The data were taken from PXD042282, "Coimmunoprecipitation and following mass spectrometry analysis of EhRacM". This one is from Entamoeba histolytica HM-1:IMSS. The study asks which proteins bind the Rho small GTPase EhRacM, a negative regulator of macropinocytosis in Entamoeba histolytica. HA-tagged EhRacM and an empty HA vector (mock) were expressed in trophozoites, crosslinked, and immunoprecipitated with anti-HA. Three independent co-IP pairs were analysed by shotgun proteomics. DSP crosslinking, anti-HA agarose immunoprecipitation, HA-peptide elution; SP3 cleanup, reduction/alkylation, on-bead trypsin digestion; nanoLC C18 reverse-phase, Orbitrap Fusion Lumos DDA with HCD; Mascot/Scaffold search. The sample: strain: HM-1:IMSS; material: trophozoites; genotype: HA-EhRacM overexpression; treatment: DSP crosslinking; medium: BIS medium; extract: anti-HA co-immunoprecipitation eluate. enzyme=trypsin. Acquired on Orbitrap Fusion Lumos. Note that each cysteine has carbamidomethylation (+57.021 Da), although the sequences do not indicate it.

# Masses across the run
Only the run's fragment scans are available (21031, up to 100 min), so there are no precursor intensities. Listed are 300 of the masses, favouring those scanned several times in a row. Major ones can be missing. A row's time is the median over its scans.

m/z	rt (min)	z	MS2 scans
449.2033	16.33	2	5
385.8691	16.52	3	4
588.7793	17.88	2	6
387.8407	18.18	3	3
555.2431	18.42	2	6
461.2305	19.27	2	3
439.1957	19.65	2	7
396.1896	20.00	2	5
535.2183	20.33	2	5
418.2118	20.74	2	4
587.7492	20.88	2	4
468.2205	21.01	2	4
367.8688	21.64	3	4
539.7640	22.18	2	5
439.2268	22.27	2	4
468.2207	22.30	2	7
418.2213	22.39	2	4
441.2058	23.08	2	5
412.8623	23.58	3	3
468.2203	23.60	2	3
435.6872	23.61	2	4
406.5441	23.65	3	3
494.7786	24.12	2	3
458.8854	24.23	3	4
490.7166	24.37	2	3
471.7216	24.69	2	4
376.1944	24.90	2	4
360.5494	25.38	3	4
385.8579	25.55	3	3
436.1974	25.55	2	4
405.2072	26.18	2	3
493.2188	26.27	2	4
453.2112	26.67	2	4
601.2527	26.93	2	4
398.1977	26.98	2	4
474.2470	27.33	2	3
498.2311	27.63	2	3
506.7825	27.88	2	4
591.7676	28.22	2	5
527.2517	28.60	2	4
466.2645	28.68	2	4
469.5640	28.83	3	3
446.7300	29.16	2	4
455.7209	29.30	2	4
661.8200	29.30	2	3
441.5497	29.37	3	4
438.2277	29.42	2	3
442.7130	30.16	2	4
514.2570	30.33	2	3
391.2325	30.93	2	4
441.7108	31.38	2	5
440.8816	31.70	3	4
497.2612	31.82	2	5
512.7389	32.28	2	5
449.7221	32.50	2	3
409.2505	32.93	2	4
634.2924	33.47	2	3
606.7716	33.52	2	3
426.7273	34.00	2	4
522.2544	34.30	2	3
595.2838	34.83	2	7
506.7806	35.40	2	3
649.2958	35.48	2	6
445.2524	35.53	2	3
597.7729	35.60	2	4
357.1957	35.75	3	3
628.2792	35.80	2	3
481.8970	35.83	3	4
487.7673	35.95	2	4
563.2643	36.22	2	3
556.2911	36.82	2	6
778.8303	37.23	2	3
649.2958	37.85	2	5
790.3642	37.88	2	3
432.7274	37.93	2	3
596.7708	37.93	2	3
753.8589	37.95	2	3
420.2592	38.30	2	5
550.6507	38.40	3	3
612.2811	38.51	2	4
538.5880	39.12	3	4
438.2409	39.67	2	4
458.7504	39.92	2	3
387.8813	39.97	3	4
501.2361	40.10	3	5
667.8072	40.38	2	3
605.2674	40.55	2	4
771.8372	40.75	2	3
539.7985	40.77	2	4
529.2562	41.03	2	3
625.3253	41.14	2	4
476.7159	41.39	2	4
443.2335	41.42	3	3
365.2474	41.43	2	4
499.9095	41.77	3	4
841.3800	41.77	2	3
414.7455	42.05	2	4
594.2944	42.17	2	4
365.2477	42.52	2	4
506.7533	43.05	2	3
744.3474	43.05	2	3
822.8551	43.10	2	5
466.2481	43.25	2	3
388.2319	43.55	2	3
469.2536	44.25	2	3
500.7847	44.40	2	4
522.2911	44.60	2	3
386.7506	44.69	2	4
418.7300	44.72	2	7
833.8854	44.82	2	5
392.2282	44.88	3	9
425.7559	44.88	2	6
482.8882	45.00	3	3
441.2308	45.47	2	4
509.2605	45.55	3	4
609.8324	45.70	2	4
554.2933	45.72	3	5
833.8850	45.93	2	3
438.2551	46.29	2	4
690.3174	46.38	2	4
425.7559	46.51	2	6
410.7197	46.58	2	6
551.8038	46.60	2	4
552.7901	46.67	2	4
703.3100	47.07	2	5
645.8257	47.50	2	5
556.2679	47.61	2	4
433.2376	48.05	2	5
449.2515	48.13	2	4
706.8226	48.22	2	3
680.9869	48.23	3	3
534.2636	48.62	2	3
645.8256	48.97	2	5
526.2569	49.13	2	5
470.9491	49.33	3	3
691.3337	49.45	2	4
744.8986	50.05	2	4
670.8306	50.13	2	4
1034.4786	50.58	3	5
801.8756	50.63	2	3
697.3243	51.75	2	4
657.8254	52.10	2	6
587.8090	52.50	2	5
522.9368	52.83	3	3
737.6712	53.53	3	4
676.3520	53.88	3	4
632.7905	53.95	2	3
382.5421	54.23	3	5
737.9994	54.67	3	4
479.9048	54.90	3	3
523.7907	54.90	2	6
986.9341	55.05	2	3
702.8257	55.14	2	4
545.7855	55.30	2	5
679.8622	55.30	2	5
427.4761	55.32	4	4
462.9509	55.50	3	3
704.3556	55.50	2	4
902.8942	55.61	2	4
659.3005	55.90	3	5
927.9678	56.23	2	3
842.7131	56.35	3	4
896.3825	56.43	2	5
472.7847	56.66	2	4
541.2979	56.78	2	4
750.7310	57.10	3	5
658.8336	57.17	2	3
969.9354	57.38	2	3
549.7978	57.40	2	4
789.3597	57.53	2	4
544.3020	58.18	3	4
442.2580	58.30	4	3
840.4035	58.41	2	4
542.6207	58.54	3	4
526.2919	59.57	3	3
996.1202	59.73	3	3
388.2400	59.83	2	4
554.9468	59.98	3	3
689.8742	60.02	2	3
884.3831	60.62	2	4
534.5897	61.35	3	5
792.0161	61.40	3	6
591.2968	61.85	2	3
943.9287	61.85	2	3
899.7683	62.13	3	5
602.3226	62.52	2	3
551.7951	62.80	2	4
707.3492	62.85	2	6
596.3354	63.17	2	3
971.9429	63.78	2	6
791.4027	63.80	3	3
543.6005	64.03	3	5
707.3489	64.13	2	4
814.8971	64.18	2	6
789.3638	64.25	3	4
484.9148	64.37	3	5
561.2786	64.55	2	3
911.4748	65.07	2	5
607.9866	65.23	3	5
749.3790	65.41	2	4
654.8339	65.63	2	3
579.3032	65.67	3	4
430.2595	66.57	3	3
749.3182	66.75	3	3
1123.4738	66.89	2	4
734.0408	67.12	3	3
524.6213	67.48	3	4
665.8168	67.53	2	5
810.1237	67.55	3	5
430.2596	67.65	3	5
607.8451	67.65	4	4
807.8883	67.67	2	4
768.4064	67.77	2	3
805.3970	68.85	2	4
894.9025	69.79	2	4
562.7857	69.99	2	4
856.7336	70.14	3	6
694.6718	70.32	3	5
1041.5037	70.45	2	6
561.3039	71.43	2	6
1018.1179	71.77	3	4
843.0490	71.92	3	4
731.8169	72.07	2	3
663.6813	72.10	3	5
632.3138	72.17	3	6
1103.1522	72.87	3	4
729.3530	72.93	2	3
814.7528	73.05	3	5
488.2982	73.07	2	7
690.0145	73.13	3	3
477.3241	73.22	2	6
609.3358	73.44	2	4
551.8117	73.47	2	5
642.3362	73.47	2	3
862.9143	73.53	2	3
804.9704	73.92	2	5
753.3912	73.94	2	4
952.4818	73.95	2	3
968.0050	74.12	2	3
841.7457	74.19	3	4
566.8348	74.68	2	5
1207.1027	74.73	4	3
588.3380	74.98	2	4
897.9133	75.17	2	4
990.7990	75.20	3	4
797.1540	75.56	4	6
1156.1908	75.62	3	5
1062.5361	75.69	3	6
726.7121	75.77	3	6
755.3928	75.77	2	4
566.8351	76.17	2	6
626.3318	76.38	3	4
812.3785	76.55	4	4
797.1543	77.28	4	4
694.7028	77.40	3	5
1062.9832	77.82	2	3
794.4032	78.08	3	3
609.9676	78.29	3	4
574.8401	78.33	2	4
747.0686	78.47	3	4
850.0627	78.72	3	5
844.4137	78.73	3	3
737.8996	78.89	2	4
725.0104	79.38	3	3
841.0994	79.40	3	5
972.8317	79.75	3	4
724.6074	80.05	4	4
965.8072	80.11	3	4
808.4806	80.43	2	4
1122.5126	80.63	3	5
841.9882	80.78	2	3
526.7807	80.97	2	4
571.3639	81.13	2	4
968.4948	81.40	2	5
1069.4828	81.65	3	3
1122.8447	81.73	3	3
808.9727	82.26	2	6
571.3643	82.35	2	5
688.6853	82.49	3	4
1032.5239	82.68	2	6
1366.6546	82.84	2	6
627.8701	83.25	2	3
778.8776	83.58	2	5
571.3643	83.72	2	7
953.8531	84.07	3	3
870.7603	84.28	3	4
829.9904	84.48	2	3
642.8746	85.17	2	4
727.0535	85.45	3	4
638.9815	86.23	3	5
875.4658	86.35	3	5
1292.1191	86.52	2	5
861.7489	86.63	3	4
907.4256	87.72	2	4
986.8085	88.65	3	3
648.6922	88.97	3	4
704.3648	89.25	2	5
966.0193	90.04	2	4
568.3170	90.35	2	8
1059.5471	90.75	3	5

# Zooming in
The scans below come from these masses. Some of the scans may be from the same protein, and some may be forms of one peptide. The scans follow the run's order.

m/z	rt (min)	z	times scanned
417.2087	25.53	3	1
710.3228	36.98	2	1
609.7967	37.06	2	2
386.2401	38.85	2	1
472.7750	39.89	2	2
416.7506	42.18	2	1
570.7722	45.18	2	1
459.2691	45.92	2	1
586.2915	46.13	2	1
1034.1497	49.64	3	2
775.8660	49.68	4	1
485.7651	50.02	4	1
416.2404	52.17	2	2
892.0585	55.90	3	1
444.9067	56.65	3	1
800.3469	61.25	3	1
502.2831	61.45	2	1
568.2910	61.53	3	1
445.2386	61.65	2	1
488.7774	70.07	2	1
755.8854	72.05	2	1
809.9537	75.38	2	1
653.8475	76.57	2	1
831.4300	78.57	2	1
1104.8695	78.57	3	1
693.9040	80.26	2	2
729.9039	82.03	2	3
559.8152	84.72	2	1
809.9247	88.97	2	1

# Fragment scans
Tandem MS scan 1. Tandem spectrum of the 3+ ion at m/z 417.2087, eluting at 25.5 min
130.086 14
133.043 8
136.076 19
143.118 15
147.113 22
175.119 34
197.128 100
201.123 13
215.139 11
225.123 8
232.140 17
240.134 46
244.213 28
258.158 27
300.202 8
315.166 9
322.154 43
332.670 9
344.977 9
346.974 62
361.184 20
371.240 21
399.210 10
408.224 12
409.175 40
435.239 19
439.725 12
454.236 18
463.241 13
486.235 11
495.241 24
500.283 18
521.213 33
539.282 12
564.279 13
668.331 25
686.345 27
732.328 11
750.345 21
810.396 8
Ions assigned: y1+ +R (175.119), y2+ +M(+15.99) (322.154), y3+ +I (435.239), y4+ +E (564.279), y6+ +GE (750.345), y7++ +K (439.725), y2-CH4SO+ (258.158), y3-CH4SO+ (371.240), y4-CH4SO+ (500.283), y6-CH4SO+ (686.345), y6-H2O+ (732.328), y8-H2O++ (495.241), b2-H2O+ (225.123), b5-H2O+ (539.282), b6-H2O+ (668.331), a2+ (215.139), internal-EKG (315.166)
Assignment: EIEKGEEIM(+15.99)R
Chance of being right: 99%

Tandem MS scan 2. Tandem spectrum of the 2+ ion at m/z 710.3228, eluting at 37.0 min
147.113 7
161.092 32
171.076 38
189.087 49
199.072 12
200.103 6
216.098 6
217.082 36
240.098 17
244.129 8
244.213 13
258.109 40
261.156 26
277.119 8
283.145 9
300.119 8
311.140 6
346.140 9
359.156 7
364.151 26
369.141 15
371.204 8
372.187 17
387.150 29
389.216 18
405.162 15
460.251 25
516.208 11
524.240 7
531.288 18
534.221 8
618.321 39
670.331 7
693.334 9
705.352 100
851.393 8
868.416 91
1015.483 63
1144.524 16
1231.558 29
Ions assigned: y1+ +K (147.113), y2+ +N (261.156), y3+ +Q (389.216), y4+ +A (460.251), y5+ +A (531.288), y6+ +S (618.321), y7+ +S (705.352), y8+ +Y (868.416), y9+ +F (1015.483), y10+ +E (1144.524), y11+ +S (1231.558), b2+ +ST (189.087), b4+ +SE (405.162), y2-NH3+ (244.129), y3-H2O+ (371.204), y3-NH3+ (372.187), y8-NH3+ (851.393), b2-H2O+ (171.076), b3-H2O+ (258.109), b4-H2O+ (387.150), b5-H2O+ (534.221), a2+ (161.092), internal-SE-H2O (199.072), internal-AQ (200.103), internal-SE (217.082), internal-EF (277.119), internal-FY-CO (283.145), internal-FY (311.140), internal-SEF-H2O (346.140), internal-SEF (364.151)
Assignment: STSEFYSSAAQNK
Chance of being right: 99%

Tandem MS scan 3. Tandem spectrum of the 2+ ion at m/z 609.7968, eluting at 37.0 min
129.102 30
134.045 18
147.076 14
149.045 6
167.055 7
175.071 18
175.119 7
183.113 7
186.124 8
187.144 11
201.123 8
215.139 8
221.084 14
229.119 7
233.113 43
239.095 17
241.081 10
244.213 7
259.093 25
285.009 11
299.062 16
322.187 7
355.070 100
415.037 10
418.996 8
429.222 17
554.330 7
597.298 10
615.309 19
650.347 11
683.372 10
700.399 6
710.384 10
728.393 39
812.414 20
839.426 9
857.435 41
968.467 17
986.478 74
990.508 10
Ions assigned: y1+ +D (134.045), y2+ +V (233.113), b2+ +SS (175.071), b7+ (615.309), b8+ +I (728.393), b9+ +E (857.435), b9++ (429.222), b10+ +E (986.478), b7-H2O+ (597.298), b8-H2O+ (710.384), b9-H2O+ (839.426), b10-H2O+ (968.467), a2+ (147.076), a8+ (700.399), internal-GK (186.124), internal-TI-CO (187.144), internal-EV-CO (201.123), internal-TI (215.139), internal-EV (229.119), internal-EE-H2O (241.081), internal-EE (259.093)
Assignment: SSGKGPTIEEVD
Chance of being right: 99%

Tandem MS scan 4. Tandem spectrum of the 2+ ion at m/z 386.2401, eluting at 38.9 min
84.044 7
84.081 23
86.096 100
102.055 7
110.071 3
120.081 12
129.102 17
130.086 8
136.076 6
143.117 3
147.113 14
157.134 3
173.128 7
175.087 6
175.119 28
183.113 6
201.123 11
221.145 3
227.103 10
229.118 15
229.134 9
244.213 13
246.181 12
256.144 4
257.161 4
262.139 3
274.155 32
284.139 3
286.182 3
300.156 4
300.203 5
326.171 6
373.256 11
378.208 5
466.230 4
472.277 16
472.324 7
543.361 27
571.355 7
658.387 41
Ions assigned: y1+ +R (175.119), y3+ +VV (373.256), y4+ +V (472.324), y5+ +A (543.361), y6+ +D (658.387), b2+ +ID (229.118), b3+ +A (300.156), y2-NH3+ (257.161), a2+ (201.123), immonium L/I (86.096)
Assignment: IDAVVVR
Chance of being right: 98%

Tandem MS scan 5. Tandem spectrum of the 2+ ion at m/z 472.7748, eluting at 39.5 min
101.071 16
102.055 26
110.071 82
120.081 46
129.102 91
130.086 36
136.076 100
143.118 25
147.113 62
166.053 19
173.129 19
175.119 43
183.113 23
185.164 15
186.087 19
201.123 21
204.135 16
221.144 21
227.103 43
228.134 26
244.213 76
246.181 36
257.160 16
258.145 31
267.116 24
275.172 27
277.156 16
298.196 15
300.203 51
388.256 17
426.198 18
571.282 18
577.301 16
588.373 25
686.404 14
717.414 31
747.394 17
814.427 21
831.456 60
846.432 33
Ions assigned: y1+ +K (147.113), y2+ +Q (275.172), y3+ +I (388.256), y5+ +SL (588.373), y6+ +E (717.414), y7+ +N (831.456), b2+ +IN (228.134), y1-H2O+ (129.102), y1-NH3+ (130.086), y2-H2O+ (257.160), y2-NH3+ (258.145), y7-NH3+ (814.427), b4-H2O+ (426.198), immonium Q (101.071), immonium E (102.055)
Assignment: INESLIQK
Chance of being right: 99%

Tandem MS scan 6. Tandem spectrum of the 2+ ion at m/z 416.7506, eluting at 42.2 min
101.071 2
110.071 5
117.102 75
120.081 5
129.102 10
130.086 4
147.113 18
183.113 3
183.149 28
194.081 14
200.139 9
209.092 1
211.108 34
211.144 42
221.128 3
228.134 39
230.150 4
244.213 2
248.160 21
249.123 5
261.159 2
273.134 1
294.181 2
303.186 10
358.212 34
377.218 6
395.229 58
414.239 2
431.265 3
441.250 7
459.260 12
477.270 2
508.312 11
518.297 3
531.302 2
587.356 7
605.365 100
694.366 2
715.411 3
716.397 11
Ions assigned: y1+ +K (147.113), y2+ +T (248.160), y3+ +F (395.229), y4+ +I (508.312), y5+ +P (605.365), y5++ (303.186), b2+ +VQ (228.134), y1-H2O+ (129.102), y1-NH3+ (130.086), y2-H2O+ (230.150), y3-H2O+ (377.218), y5-H2O+ (587.356), y5-H2O++ (294.181), y6-H2O+ (715.411), y6-NH3+ (716.397), y6-H2O++ (358.212), b2-NH3+ (211.108), a2+ (200.139), internal-PI-CO (183.149), internal-PI (211.144), internal-FT-CO (221.128), internal-FT (249.123), internal-IF (261.159), internal-PIFT (459.260), immonium Q (101.071), immonium F (120.081)
Assignment: VQPIFTK
Chance of being right: 99%

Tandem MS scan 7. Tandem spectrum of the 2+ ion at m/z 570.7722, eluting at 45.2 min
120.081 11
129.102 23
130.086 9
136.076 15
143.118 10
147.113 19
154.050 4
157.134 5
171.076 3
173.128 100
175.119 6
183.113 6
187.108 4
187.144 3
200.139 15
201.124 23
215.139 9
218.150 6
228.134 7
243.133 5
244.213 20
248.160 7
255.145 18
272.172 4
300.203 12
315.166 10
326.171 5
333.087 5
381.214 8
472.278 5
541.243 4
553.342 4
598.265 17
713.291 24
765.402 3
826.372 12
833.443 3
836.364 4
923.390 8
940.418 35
Ions assigned: y1+ +K (147.113), y2+ +A (218.150), y3+ +Y (381.214), y4+ +C (541.243), y5+ +G (598.265), y6+ +D (713.291), y7+ +L (826.372), y8+ +N (940.418), b2+ +SI (201.124), b3+ +N (315.166), b8+ (923.390), y1-H2O+ (129.102), y1-NH3+ (130.086), y2-H2O+ (200.139), b2-H2O+ (183.113), a2+ (173.128), internal-IN (228.134), internal-DGC (333.087), immonium Y (136.076)
Assignment: SINLDGCYAK
Chance of being right: 99%

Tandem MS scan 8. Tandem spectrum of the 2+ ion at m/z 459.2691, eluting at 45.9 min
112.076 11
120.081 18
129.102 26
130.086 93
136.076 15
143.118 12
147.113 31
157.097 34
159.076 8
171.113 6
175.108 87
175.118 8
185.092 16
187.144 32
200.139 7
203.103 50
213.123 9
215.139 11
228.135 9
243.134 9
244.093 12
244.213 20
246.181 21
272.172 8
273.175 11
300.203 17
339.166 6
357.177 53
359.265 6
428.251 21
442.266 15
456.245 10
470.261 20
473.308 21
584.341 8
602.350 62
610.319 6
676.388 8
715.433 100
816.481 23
Ions assigned: y1+ +K (147.113), y2+ +V (246.181), y3+ +I (359.265), y4+ +N (473.308), y5+ +E (602.350), y6+ +I (715.433), y7+ +T (816.481), b2+ +TT (203.103), y1-H2O+ (129.102), y1-NH3+ (130.086), y5-H2O+ (584.341), b2-H2O+ (185.092), a2+ (175.108), internal-TI-CO (187.144), internal-NI-CO (200.139), internal-TI (215.139), internal-NI (228.135), internal-IE (243.134), internal-EN (244.093), internal-IEN-H2O (339.166), internal-IEN (357.177), internal-ENIV (456.245), internal-IENI (470.261)
Assignment: TTIENIVK
Chance of being right: 99%

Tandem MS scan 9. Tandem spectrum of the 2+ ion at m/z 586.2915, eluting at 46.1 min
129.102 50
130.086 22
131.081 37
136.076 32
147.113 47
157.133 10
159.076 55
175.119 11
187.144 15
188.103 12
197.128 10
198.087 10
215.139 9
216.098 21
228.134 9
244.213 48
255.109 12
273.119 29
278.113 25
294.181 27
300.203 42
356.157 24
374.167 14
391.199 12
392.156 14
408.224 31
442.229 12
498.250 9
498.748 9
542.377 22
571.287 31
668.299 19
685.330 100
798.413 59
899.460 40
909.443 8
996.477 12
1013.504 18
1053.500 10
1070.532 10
Ions assigned: y1+ +K (147.113), y2+ +F (294.181), y3+ +N (408.224), y4+ +Y (571.287), y5+ +N (685.330), y6+ +I (798.413), y7+ +T (899.460), y8+ +N (1013.504), y9+ +G (1070.532), b2+ +TG (159.076), b3+ +N (273.119), b4+ +T (374.167), y1-H2O+ (129.102), y1-NH3+ (130.086), y3-NH3+ (391.199), y5-NH3+ (668.299), y8-NH3+ (996.477), y8-H2O++ (498.250), y8-NH3++ (498.748), y9-NH3+ (1053.500), b3-H2O+ (255.109), b4-H2O+ (356.157), a2+ (131.081), internal-TI-CO (187.144), internal-NT-CO (188.103), internal-TI-H2O (197.128), internal-NT-H2O (198.087), internal-TI (215.139), internal-NT (216.098), internal-IN (228.134), internal-NY (278.113), internal-NYN (392.156), immonium Y (136.076)
Assignment: TGNTINYNFK
Chance of being right: 99%

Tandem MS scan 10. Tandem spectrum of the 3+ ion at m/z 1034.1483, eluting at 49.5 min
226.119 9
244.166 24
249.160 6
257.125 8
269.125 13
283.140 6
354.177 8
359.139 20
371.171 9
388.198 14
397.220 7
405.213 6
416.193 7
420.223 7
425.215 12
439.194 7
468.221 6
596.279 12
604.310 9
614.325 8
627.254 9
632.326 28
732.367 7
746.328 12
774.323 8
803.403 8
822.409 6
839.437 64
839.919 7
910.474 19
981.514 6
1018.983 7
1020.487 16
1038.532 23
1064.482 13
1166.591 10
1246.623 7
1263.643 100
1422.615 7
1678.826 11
Ions assigned: y2+ +PK (244.166), y6+ (614.325), y8+ +PQ (839.437), y8++ (420.223), y9+ +A (910.474), y10+ +A (981.514), y11+ +G (1038.532), y13+ +GA (1166.591), y14+ +P (1263.643), y14++ (632.326), y18+ (1678.826), y18++ (839.919), y22++ (1018.983), b3+ +LYQ (405.213), b5+ +QA (604.310), b7+ +GA (732.367), b8+ +A (803.403), b11+ +GGM(+15.99) (1064.482), b15+ (1422.615), y8-NH3+ (822.409), y14-NH3+ (1246.623), a2+ (249.160), internal-PQ (226.119), internal-QQ (257.125), internal-PNG (269.125), internal-PQG (283.140), internal-APQG (354.177), internal-M(+15.99)PN (359.139), internal-PNGF (416.193), internal-PGAGAA (425.215), internal-PQGNA (468.221), internal-PQGNAQ (596.279)
Assignment: LYQQAGAAGGM(+15.99)PGGM(+15.99)PNGFPGAGAAPQGNAQPK
Chance of being right: 90%

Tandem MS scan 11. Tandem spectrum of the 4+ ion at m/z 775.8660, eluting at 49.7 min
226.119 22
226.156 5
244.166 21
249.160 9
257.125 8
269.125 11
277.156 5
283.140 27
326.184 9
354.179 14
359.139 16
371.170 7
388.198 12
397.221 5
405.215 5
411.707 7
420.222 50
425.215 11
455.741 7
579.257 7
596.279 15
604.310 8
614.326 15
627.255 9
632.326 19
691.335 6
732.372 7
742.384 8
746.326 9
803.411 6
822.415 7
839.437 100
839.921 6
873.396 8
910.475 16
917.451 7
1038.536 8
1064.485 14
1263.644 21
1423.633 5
The same neutral mass as scan 10, at another charge and at about the same time. The peaks in common include that scan's y6+, y8+, y8++, y9+, y11+, y14+, y14++ and y18++.
Ions assigned: y2+ +PK (244.166), y6+ (614.326), y7+ +Q (742.384), y8+ +P (839.437), y8++ (420.222), y9+ +A (910.475), y9++ (455.741), y11+ +GA (1038.536), y14+ +PGA (1263.644), y14++ (632.326), y18++ (839.921), b2+ +LY (277.156), b3+ +Q (405.215), b5+ +QA (604.310), b7+ +GA (732.372), b8+ +A (803.411), b10+ +GG (917.451), b11+ +M(+15.99) (1064.485), y2-H2O+ (226.156), y8-NH3+ (822.415), y8-NH3++ (411.707), a2+ (249.160), internal-PQ (226.119), internal-QQ (257.125), internal-PNG (269.125), internal-PQG (283.140), internal-APQG (354.179), internal-M(+15.99)PN (359.139), internal-QGNA (371.170), internal-PGAGAA (425.215), internal-PQGNAQ (596.279)
Assignment: LYQQAGAAGGM(+15.99)PGGM(+15.99)PNGFPGAGAAPQGNAQPK
Chance of being right: 90%

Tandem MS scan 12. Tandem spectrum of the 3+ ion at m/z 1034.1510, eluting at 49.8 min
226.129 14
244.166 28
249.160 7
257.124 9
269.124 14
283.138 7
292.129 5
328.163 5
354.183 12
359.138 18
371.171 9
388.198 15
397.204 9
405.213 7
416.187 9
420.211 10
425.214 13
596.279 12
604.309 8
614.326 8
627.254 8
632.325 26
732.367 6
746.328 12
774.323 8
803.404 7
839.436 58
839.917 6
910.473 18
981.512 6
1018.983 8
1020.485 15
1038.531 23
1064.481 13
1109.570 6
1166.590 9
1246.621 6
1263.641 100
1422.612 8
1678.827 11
Same neutral mass as scan 11, in a different charge state and at about the same time. Recurring here: scan 11's y2+, y6+, y8+, y9+, y11+, y14+, y14++ and y18++.
Ions assigned: y2+ +PK (244.166), y6+ (614.326), y8+ +PQ (839.436), y9+ +A (910.473), y10+ +A (981.512), y11+ +G (1038.531), y12+ +A (1109.570), y13+ +G (1166.590), y14+ +P (1263.641), y14++ (632.325), y18+ (1678.827), y18++ (839.917), y22++ (1018.983), b3+ +LYQ (405.213), b5+ +QA (604.309), b7+ +GA (732.367), b8+ +A (803.404), b11+ +GGM(+15.99) (1064.481), b15+ (1422.612), y14-NH3+ (1246.621), a2+ (249.160), internal-QQ (257.124), internal-PNG (269.124), internal-PQG (283.138), internal-YQ (292.129), internal-QQA (328.163), internal-M(+15.99)PN (359.138), internal-PGAGAA (425.214), internal-PQGNAQ (596.279)
Assignment: LYQQAGAAGGM(+15.99)PGGM(+15.99)PNGFPGAGAAPQGNAQPK
Chance of being right: 90%

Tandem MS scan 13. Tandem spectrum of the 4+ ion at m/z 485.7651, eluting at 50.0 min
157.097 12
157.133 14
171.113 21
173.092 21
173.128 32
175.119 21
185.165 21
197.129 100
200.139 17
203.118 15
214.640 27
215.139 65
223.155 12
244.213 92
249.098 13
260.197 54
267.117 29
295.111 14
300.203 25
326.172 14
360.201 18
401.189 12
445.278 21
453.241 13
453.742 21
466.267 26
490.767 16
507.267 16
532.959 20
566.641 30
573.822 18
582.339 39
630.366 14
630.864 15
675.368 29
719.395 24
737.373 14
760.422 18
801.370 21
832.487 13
Ions assigned: y2+ +IK (260.197), y4+ +AN (445.278), y5+ +H (582.339), y6+ +H (719.395), y6++ (360.201), y7+ +L (832.487), y10++ +NTV (573.822), y11++ +I (630.366), y12+++ +H (466.267), y14+++ +AE (532.959), y15+++ +T (566.641), b3-H2O+ (326.172), a2+ (215.139), y11++ isotope (630.864)
Assignment: EITAEHINTVLHHANIK
Chance of being right: 99%

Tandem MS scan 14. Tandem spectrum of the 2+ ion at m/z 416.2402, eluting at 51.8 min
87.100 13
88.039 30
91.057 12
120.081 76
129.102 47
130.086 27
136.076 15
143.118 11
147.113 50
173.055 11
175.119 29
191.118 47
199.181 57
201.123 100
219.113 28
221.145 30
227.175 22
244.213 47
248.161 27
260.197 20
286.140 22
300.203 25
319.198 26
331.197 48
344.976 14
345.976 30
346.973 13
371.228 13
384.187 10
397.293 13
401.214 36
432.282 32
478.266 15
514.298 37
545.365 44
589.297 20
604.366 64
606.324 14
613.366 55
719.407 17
Ions assigned: y1+ +R (175.119), y3+ +PE (401.214), y4+ +L (514.298), y5+ +V (613.366), b2+ +AF (219.113), y3-NH3+ (384.187), a2+ (191.118), immonium F (120.081)
Assignment: AFVLPER
Chance of being right: 90%

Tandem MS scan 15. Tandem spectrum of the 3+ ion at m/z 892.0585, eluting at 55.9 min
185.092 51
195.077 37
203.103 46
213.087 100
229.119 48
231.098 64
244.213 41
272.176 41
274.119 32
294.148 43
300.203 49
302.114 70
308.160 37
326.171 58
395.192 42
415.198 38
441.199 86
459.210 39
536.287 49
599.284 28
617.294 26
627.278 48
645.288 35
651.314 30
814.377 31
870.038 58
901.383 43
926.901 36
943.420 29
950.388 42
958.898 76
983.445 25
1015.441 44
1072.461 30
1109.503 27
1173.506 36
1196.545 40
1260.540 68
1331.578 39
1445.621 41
Ions assigned: y2+ +M(+15.99)K (294.148), y4+ +NK (536.287), y5+ +D (651.314), y6+ +Y (814.377), y7+ +E (943.420), y8+ +E (1072.461), y9+ +T (1173.506), y10+ +S (1260.540), y11+ +A (1331.578), y12+ +N (1445.621), y15++ +NNQ (901.383), y16++ +D (958.898), y17++ +I (1015.441), b2+ +ET (231.098), b4+ +LD (459.210), b5+ +W (645.288), y10-CH4SO+ (1196.545), y16-CH4SO++ (926.901), y16-NH3++ (950.388), y17-CH4SO++ (983.445), b2-H2O+ (213.087), b3-H2O+ (326.171), b4-H2O+ (441.199), b5-H2O+ (627.278), a2+ (203.103), a5+ (617.294), internal-LD (229.119), internal-DW-CO (274.119), internal-DW (302.114), internal-LDW (415.198)
Assignment: ETLDWIDNNQNASTEEYDNKM(+15.99)K
Chance of being right: 99%

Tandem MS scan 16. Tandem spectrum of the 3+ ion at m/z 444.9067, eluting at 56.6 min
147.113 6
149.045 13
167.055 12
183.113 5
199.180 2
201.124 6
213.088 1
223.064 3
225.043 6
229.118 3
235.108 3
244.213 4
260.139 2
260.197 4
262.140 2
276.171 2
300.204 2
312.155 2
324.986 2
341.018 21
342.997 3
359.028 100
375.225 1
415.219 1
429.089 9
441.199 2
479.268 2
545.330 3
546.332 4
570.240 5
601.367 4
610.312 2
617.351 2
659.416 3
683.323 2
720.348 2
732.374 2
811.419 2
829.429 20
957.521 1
Ions assigned: y1+ +K (147.113), y2+ +I (260.197), y5+ +VEE (617.351), y6+ +D (732.374), y7+ +P (829.429), y7++ (415.219), y8+ +K (957.521), y8++ (479.268), y10++ +DF (610.312), b2+ +LD (229.118), y7-H2O+ (811.419), a2+ (201.124)
Assignment: LDFKPDVEEIK
Chance of being right: 99%

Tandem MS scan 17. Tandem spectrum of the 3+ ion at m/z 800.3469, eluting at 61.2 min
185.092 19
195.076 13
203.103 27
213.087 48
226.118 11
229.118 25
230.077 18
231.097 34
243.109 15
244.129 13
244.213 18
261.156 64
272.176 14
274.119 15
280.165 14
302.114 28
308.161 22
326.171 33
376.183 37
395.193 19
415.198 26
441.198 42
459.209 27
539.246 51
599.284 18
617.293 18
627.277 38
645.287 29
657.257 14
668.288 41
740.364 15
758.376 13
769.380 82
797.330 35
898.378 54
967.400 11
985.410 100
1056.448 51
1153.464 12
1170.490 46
Compared with scan 15, the neutral mass is about 275.13 Da lighter. Recurring here: that scan's b2+, b4+ and b5+. Moved by the same mass: scan 15's y4+ to 261.156 (y2+ here), y5+ to 376.183 (y3+ here), y6+ to 539.246 (y4+ here), y7+ to 668.288 (y5+ here), y8+ to 797.330 (y6+ here).
Ions assigned: y2+ +NK (261.156), y3+ +D (376.183), y4+ +Y (539.246), y5+ +E (668.288), y6+ +E (797.330), y7+ +T (898.378), y8+ +S (985.410), y9+ +A (1056.448), y10+ +N (1170.490), b2+ +ET (231.097), b4+ +LD (459.209), b5+ +W (645.287), b6+ +I (758.376), y2-NH3+ (244.129), y8-H2O+ (967.400), y10-NH3+ (1153.464), b2-H2O+ (213.087), b3-H2O+ (326.171), b4-H2O+ (441.198), b5-H2O+ (627.277), b6-H2O+ (740.364), a2+ (203.103), a5+ (617.293), internal-LD (229.118), internal-DN (230.077), internal-NQ (243.109), internal-DW-CO (274.119), internal-DW (302.114), internal-LDW (415.198)
Assignment: ETLDWIDNNQNASTEEYDNK
Chance of being right: 99%

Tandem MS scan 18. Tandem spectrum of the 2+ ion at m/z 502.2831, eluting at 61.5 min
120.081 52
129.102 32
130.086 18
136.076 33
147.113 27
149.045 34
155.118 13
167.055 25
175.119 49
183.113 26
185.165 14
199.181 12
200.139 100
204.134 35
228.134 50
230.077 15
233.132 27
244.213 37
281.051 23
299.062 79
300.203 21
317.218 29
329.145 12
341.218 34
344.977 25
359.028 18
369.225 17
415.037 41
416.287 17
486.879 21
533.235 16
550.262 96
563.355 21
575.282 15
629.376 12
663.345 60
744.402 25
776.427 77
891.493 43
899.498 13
Ions assigned: y1+ +R (175.119), y4+ +PYD (550.262), y5+ +L (663.345), y6+ +L (776.427), b2+ +NL (228.134), b3+ +L (341.218), y4-NH3+ (533.235), a2+ (200.139), immonium Y (136.076)
Assignment: NLLLPYDR
Chance of being right: 98%

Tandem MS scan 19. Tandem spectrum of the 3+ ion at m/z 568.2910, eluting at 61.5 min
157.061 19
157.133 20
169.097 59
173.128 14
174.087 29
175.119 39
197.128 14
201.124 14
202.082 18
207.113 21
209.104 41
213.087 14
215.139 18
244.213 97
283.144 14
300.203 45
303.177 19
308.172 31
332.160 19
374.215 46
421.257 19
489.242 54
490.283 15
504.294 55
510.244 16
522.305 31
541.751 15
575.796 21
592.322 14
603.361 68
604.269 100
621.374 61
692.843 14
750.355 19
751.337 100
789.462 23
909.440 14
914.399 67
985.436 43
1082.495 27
Ions assigned: y4+ (510.244), b4+ (489.242), b7+ +KEY (909.440), a2+ (201.124)
Assignment: EVPYKEYGKVMTMK
Chance of being right: 40%

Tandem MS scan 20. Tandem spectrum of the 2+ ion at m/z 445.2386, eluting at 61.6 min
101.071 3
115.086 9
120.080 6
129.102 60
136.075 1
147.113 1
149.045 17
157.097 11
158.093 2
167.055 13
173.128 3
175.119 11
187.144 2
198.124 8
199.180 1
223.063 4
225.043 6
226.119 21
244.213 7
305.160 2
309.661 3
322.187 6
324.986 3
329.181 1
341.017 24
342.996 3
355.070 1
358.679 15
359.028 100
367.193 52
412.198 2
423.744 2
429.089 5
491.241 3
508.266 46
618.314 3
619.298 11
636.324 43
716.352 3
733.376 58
Ions assigned: y1+ +R (175.119), y2+ +F (322.187), y3+ +W (508.266), y4+ +Q (636.324), y5+ +P (733.376), y5++ (367.193), b2+ +GV (157.097), y1-NH3+ (158.093), y2-NH3+ (305.160), y3-NH3+ (491.241), y4-H2O+ (618.314), y4-NH3+ (619.298), y5-NH3+ (716.352), y5-NH3++ (358.679), a2+ (129.102), internal-PQ-CO (198.124), internal-PQ (226.119), internal-PQW (412.198), immonium Q (101.071), immonium F (120.080)
Assignment: GVPQWFR
Chance of being right: 99%

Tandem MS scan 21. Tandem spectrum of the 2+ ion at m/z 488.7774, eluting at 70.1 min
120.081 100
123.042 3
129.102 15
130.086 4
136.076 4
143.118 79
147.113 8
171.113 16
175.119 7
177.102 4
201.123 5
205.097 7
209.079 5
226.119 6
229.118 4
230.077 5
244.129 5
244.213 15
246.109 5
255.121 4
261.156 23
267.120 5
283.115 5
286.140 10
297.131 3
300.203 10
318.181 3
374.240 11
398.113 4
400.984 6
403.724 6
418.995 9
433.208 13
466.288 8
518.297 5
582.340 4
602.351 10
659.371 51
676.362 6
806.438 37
Ions assigned: y1+ +K (147.113), y2+ +N (261.156), y3+ +I (374.240), y5+ +LD (602.351), y6+ +G (659.371), y7+ +F (806.438), y7++ (403.724), b2+ +GL (171.113), b3+ +F (318.181), y1-H2O+ (129.102), y1-NH3+ (130.086), y2-NH3+ (244.129), a2+ (143.118), internal-FG-CO (177.102), internal-LD-CO (201.123), internal-FG (205.097), internal-LD (229.118), internal-GLD (286.140), internal-FGLD (433.208), immonium F (120.081)
Assignment: GLFGLDINK
Chance of being right: 99%

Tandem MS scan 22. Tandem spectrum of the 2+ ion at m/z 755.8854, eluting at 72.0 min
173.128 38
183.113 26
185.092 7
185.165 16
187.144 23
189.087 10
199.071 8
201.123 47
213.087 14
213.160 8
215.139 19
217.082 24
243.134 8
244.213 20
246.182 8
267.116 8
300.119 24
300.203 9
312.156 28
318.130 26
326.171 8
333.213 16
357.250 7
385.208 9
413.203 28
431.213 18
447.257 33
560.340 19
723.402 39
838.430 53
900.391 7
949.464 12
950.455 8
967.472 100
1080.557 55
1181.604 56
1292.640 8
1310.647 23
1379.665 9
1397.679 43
Ions assigned: y2+ +VK (246.182), y3+ +S (333.213), y4+ +N (447.257), y5+ +L (560.340), y6+ +Y (723.402), y7+ +D (838.430), y8+ +E (967.472), y9+ +L (1080.557), y10+ +T (1181.604), y11+ +E (1310.647), y12+ +S (1397.679), b2+ +IS (201.123), b4+ +ET (431.213), y8-H2O+ (949.464), y11-H2O+ (1292.640), y12-H2O+ (1379.665), b2-H2O+ (183.113), b3-H2O+ (312.156), b4-H2O+ (413.203), a2+ (173.128), internal-TL-CO (187.144), internal-SE-CO (189.087), internal-SE-H2O (199.071), internal-TL (215.139), internal-SE (217.082), internal-LE (243.134), internal-SET-H2O (300.119), internal-SET (318.130)
Assignment: ISETLEDYLNSVK
Chance of being right: 99%

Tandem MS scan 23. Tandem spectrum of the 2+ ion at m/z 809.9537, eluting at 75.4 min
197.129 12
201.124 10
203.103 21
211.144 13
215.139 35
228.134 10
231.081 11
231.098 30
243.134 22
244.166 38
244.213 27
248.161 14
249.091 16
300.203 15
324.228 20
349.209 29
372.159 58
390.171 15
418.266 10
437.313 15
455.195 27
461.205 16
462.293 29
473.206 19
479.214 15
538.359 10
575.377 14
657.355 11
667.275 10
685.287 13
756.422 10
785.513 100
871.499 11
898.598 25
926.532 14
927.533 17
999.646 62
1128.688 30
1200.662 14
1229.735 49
Ions assigned: y2+ +TK (248.161), y3+ +T (349.209), y4+ +L (462.293), y5+ +I (575.377), y7+ +PL (785.513), y8+ +L (898.598), y9+ +T (999.646), y10+ +E (1128.688), y11+ +T (1229.735), b2+ +EL (243.134), b3+ +M(+15.99) (390.171), b3-H2O+ (372.159), b4-H2O+ (473.206), a2+ (215.139), internal-TT (203.103), internal-LP (211.144), internal-M(+15.99)T-H2O (231.081), internal-TE (231.098), internal-M(+15.99)T (249.091), internal-LPL (324.228), internal-LPLI (437.313), internal-PLILT (538.359)
Assignment: ELM(+15.99)TETLPLILTTK
Chance of being right: 99%

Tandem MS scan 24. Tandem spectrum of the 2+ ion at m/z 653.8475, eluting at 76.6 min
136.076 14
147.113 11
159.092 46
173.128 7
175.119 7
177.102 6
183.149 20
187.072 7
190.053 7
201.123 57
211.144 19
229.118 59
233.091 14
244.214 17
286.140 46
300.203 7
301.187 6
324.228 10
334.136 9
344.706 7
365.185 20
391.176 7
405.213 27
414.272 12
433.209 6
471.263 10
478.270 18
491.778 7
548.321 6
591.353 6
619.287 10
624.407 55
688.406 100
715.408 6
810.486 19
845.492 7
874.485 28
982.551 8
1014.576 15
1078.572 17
Ions assigned: y1+ +K (147.113), y3+ +M(+15.99)A (365.185), y4+ +I (478.270), y5+ +I (591.353), y6+ +P (688.406), y6++ (344.706), y7+ +W (874.485), y9+ +GF (1078.572), b2+ +VE (229.118), b3+ +G (286.140), b4+ +F (433.209), b5+ +W (619.287), y3-CH4SO+ (301.187), y4-CH4SO+ (414.272), y6-CH4SO+ (624.407), y7-CH4SO+ (810.486), y9-CH4SO+ (1014.576), a2+ (201.123), a4+ (405.213), internal-PI-CO (183.149), internal-EG (187.072), internal-PI (211.144), internal-PII (324.228), internal-GFW (391.176), internal-PIIM(+15.99) (471.263), immonium W (159.092)
Assignment: VEGFWPIIM(+15.99)AK
Chance of being right: 99%

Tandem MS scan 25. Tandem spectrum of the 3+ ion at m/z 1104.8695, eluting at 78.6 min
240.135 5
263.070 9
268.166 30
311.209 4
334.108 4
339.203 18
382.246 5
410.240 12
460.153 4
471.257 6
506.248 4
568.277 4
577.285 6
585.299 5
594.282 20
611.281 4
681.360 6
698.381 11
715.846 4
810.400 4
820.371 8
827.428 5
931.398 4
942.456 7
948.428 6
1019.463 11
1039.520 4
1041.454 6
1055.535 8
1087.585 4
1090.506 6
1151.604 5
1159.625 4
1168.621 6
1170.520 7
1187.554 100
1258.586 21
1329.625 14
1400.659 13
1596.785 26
Ions assigned: y4+ (506.248), y5+ +A (577.285), y7+ +NE (820.371), y8+ +Q (948.428), y9+ +A (1019.463), y10+ +A (1090.506), y11+ +P (1187.554), y11++ (594.282), y12+ +A (1258.586), y13+ +A (1329.625), y14+ +A (1400.659), y16+ +PV (1596.785), b5+ (471.257), b6+ +N (585.299), b7+ +I (698.381), b8+ +E (827.428), b9+ +D (942.456), b10+ +L (1055.535), b11+ +I (1168.621), y8-NH3+ (931.398), y11-NH3+ (1170.520), b3-H2O+ (268.166), b6-NH3+ (568.277), b7-NH3+ (681.360), b8-NH3+ (810.400), b11-NH3+ (1151.604), internal-AAP (240.135), internal-M(+15.99)D (263.070), internal-M(+15.99)DA (334.108), internal-APVA (339.203), internal-PVAAA (410.240), internal-PAAQNE (611.281)
Assignment: ALTNANIEDLIM(+15.99)DAGSAPVAAAPAAQNEATEEK
Chance of being right: 99%

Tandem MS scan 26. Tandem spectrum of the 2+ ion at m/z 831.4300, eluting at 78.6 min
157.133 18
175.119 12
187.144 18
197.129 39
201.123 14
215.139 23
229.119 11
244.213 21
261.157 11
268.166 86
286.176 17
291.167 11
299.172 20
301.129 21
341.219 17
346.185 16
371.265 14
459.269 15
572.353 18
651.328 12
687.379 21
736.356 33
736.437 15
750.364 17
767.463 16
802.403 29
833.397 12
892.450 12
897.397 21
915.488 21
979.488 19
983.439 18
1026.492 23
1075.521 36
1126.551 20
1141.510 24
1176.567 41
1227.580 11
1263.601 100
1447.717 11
Ions assigned: y1+ +R (175.119), y3+ +NG (346.185), y4+ +I (459.269), y5+ +I (572.353), y6+ +D (687.379), y7+ +D (802.403), y8+ +L (915.488), y9+ +C (1075.521), y10+ +T (1176.567), y11+ +S (1263.601), y13+ +AI (1447.717), b2+ +LT (215.139), b3+ +A (286.176), b2-H2O+ (197.129), b3-H2O+ (268.166), a2+ (187.144), internal-IS (201.123), internal-LD (229.119), internal-IIN (341.219)
Assignment: LTAISTCLDDIINGR
Chance of being right: 99%

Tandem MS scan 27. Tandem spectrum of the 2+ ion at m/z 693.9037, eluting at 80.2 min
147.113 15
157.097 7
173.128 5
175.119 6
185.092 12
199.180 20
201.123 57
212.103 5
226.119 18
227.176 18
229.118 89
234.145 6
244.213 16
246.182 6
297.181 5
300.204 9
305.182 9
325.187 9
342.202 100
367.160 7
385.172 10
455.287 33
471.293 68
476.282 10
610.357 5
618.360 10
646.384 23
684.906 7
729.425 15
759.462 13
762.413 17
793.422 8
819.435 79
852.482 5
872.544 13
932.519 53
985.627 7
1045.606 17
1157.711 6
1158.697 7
Ions assigned: y1+ +K (147.113), y2+ +V (246.182), y4+ +PQ (471.293), y5+ +F (618.360), y7+ +GS (762.413), y8+ +G (819.435), y9+ +L (932.519), y10+ +L (1045.606), y11+ +L (1158.697), b2+ +DI (229.118), b3+ +L (342.202), b4+ +L (455.287), a2+ (201.123), internal-IL-CO (199.180), internal-PQ (226.119), internal-IL (227.176), internal-PQV (325.187)
Assignment: DILLLGGSFPQVK
Chance of being right: 99%

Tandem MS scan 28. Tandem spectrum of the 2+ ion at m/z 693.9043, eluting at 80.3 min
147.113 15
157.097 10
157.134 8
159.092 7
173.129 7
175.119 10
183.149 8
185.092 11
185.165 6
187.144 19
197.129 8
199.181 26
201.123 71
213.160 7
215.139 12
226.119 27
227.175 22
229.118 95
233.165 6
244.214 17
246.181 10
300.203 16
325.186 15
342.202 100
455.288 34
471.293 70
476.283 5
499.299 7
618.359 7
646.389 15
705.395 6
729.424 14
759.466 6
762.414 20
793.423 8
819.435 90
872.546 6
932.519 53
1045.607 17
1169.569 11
The same precursor as scan 27 and at about the same time. Recurring here: that scan's y1+, y2+, y4+, y5+, y7+, y8+, y9+ and y10+.
Ions assigned: y1+ +K (147.113), y2+ +V (246.181), y4+ +PQ (471.293), y5+ +F (618.359), y6+ +S (705.395), y7+ +G (762.414), y8+ +G (819.435), y9+ +L (932.519), y10+ +L (1045.607), b2+ +DI (229.118), b3+ +L (342.202), b4+ +L (455.288), a2+ (201.123), internal-IL-CO (199.181), internal-PQ (226.119), internal-IL (227.175), internal-PQV (325.186)
Assignment: DILLLGGSFPQVK
Chance of being right: 99%

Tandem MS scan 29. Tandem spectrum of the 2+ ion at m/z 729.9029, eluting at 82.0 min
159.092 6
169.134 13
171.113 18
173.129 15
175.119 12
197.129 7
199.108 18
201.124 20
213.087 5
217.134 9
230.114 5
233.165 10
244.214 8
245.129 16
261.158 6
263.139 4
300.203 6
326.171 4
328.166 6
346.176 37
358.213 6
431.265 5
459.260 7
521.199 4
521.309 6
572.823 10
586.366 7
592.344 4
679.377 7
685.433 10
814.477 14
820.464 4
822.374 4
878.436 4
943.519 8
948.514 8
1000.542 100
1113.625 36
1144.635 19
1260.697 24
Ions assigned: y1+ +R (175.119), y5+ (586.366), y6+ +V (685.433), y7+ +E (814.477), y8+ +E (943.519), y9+ +G (1000.542), y10+ +I (1113.625), y11+ +F (1260.697), y12++ +P (679.377), b2+ +TP (199.108), b3+ +F (346.176), b4+ +I (459.260), b3-H2O+ (328.166), a2+ (171.113), a4+ (431.265), internal-PF-CO (217.134), internal-FI-CO (233.165), internal-PF (245.129), internal-FI (261.158), internal-PFI (358.213)
Assignment: TPFIGEEVANLIR
Chance of being right: 99%
Another precursor seems to contribute: SLIPVEQVANFIK (2+), giving b2+ (201.124), y4+ (521.309), y5+ (592.344), y8+ (948.514), y10+ (1144.635)

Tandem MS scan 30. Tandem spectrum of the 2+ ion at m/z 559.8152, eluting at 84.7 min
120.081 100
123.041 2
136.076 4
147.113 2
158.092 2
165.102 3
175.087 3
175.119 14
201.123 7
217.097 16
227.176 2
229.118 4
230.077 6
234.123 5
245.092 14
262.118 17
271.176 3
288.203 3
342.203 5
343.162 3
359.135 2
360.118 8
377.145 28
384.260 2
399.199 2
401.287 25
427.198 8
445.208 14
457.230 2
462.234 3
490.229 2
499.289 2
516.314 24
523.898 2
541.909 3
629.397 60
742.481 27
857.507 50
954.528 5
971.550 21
Ions assigned: y1+ +R (175.119), y2+ +L (288.203), y3+ +L (401.287), y4+ +D (516.314), y5+ +L (629.397), y6+ +I (742.481), y7+ +D (857.507), y8+ +N (971.550), b2+ +FN (262.118), b3+ +D (377.145), b4+ +I (490.229), y1-NH3+ (158.092), y2-NH3+ (271.176), y3-NH3+ (384.260), y4-NH3+ (499.289), y8-NH3+ (954.528), b2-NH3+ (245.092), b3-H2O+ (359.135), b3-NH3+ (360.118), a2+ (234.123), a4+ (462.234), internal-DI-CO (201.123), internal-IL (227.176), internal-DI (229.118), internal-ND (230.077), internal-DIL (342.203), internal-NDI (343.162), internal-DILD (457.230), immonium F (120.081)
Assignment: FNDILDLLR
Chance of being right: 99%

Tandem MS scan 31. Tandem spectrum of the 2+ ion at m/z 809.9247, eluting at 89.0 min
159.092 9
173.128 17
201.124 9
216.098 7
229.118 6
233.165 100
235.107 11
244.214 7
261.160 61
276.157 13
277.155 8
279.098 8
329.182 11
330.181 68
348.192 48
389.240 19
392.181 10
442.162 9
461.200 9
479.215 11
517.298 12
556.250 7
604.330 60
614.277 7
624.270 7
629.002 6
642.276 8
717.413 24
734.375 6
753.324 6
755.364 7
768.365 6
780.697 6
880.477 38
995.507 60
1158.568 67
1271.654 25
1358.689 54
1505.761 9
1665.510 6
Ions assigned: y2+ +EK (276.157), y3+ +L (389.240), y4+ +Q (517.298), y5+ +S (604.330), y6+ +L (717.413), y7+ +Y (880.477), y8+ +D (995.507), y9+ +Y (1158.568), y10+ +L (1271.654), y11+ +S (1358.689), y12+ +F (1505.761), b2+ +IF (261.160), b3+ +S (348.192), b3-H2O+ (330.181), a2+ (233.165), internal-SL-CO (173.128), internal-SL (201.124), internal-SQ (216.098), internal-FS (235.107), internal-LY (277.155), internal-YD (279.098), internal-LSQ (329.182), internal-LYD (392.181), internal-YDY (442.162), internal-SLYD (479.215)
Assignment: IFSLYDYLSQLEK
Chance of being right: 99%

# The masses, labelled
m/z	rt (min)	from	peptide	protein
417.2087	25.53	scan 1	EIEKGEEIM(+15.99)R	Cullin, putative (C4LSY6)
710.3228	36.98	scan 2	STSEFYSSAAQNK	Cullin, putative (C4LSY6)
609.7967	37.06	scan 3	SSGKGPTIEEVD	Heat shock protein 70, putative (C4M3S5)
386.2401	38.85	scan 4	IDAVVVR	Cullin, putative (C4LSY6)
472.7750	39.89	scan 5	INESLIQK	Uncharacterized protein (C4M9M4)
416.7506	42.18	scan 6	VQPIFTK	Heat shock protein 70, putative (C4M3S5)
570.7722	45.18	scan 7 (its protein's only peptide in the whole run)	SINLDGCYAK	Tetraspanin family protein (C4M1M8) (rests on one peptide)
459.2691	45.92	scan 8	TTIENIVK	Heat shock protein 70, putative (C4M3S5)
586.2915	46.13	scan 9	TGNTINYNFK	Ribosomal protein L39, putative (C4LTA2)
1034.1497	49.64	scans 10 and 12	LYQQAGAAGGM(+15.99)PGGM(+15.99)PNGFPGAGAAPQGNAQPK	Heat shock protein 70, putative (C4M3S5)
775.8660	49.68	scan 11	LYQQAGAAGGM(+15.99)PGGM(+15.99)PNGFPGAGAAPQGNAQPK	Heat shock protein 70, putative (C4M3S5)
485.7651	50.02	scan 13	EITAEHINTVLHHANIK	60S acidic ribosomal protein P1, putative (C4LZ75)
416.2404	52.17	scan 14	AFVLPER	Uncharacterized protein (C4M9M4)
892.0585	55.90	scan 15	ETLDWIDNNQNASTEEYDNKM(+15.99)K	Heat shock protein 70, putative (C4M3S5)
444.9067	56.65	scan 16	LDFKPDVEEIK	Cullin, putative (C4LSY6)
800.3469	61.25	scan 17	ETLDWIDNNQNASTEEYDNK	Heat shock protein 70, putative (C4M3S5)
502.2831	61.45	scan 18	NLLLPYDR	Cullin, putative (C4LSY6)
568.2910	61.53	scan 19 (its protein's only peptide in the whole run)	EVPYKEYGKVMTMK (only a guess)	Serine/threonine-protein kinase, putative (C4M8P9), if the peptide is right (rests on one peptide)
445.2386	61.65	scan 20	GVPQWFR	Ribosomal protein L39, putative (C4LTA2)
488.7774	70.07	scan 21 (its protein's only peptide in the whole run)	GLFGLDINK	UDP-N-acetylglucosamine--dolichyl-phosphate N-acetylglucosaminephosphotransferase (C4M1Q8) (rests on one peptide)
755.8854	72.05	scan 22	ISETLEDYLNSVK	Cullin, putative (C4LSY6)
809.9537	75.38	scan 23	ELM(+15.99)TETLPLILTTK	Cullin, putative (C4LSY6)
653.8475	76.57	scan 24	VEGFWPIIM(+15.99)AK	60S acidic ribosomal protein P1, putative (C4LZ75)
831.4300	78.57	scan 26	LTAISTCLDDIINGR	Cullin, putative (C4LSY6)
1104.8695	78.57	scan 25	ALTNANIEDLIM(+15.99)DAGSAPVAAAPAAQNEATEEK	60S acidic ribosomal protein P1, putative (C4LZ75)
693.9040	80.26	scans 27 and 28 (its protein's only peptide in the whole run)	DILLLGGSFPQVK	Uncharacterized protein (C4M9S1) (rests on one peptide)
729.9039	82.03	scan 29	TPFIGEEVANLIR	Uncharacterized protein (C4M9M4)
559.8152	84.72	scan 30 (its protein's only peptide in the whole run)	FNDILDLLR	Rho guanine nucleotide exchange factor, putative (C4M4E9) (rests on one peptide)
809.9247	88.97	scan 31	IFSLYDYLSQLEK	Cullin, putative (C4LSY6)

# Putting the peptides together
- Scans 1, 2, 4, 16, 18, 22, 23, 26 and 31: 9 peptides of Cullin, putative (EHI_148160, C4LSY6). These scans cover residues 33-47, 119-126, 197-222, 250-263, 323-335, 492-501, 643-649 and 670-680 of its 706 residues.
- Scans 3, 6, 8, 10, 11, 12, 15 and 17: 6 peptides of Heat shock protein 70, putative (EHI_052860, C4M3S5). These scans cover residues 570-599 and 605-656 of its 656 residues.
- Scans 5, 14 and 29: 3 peptides of Uncharacterized protein (EHI_112850, C4M9M4). These scans cover residues 2-14, 144-151 and 153-159 of its 396 residues.
- Scans 9 and 20: 2 peptides of Ribosomal protein L39, putative (EHI_044830, C4LTA2). These scans cover residues 22-28 and 31-40 of its 51 residues.
- Scans 13, 24 and 25: 3 peptides of 60S acidic ribosomal protein P1, putative (EHI_104660, C4LZ75). These scans cover residues 25-85 of its 106 residues.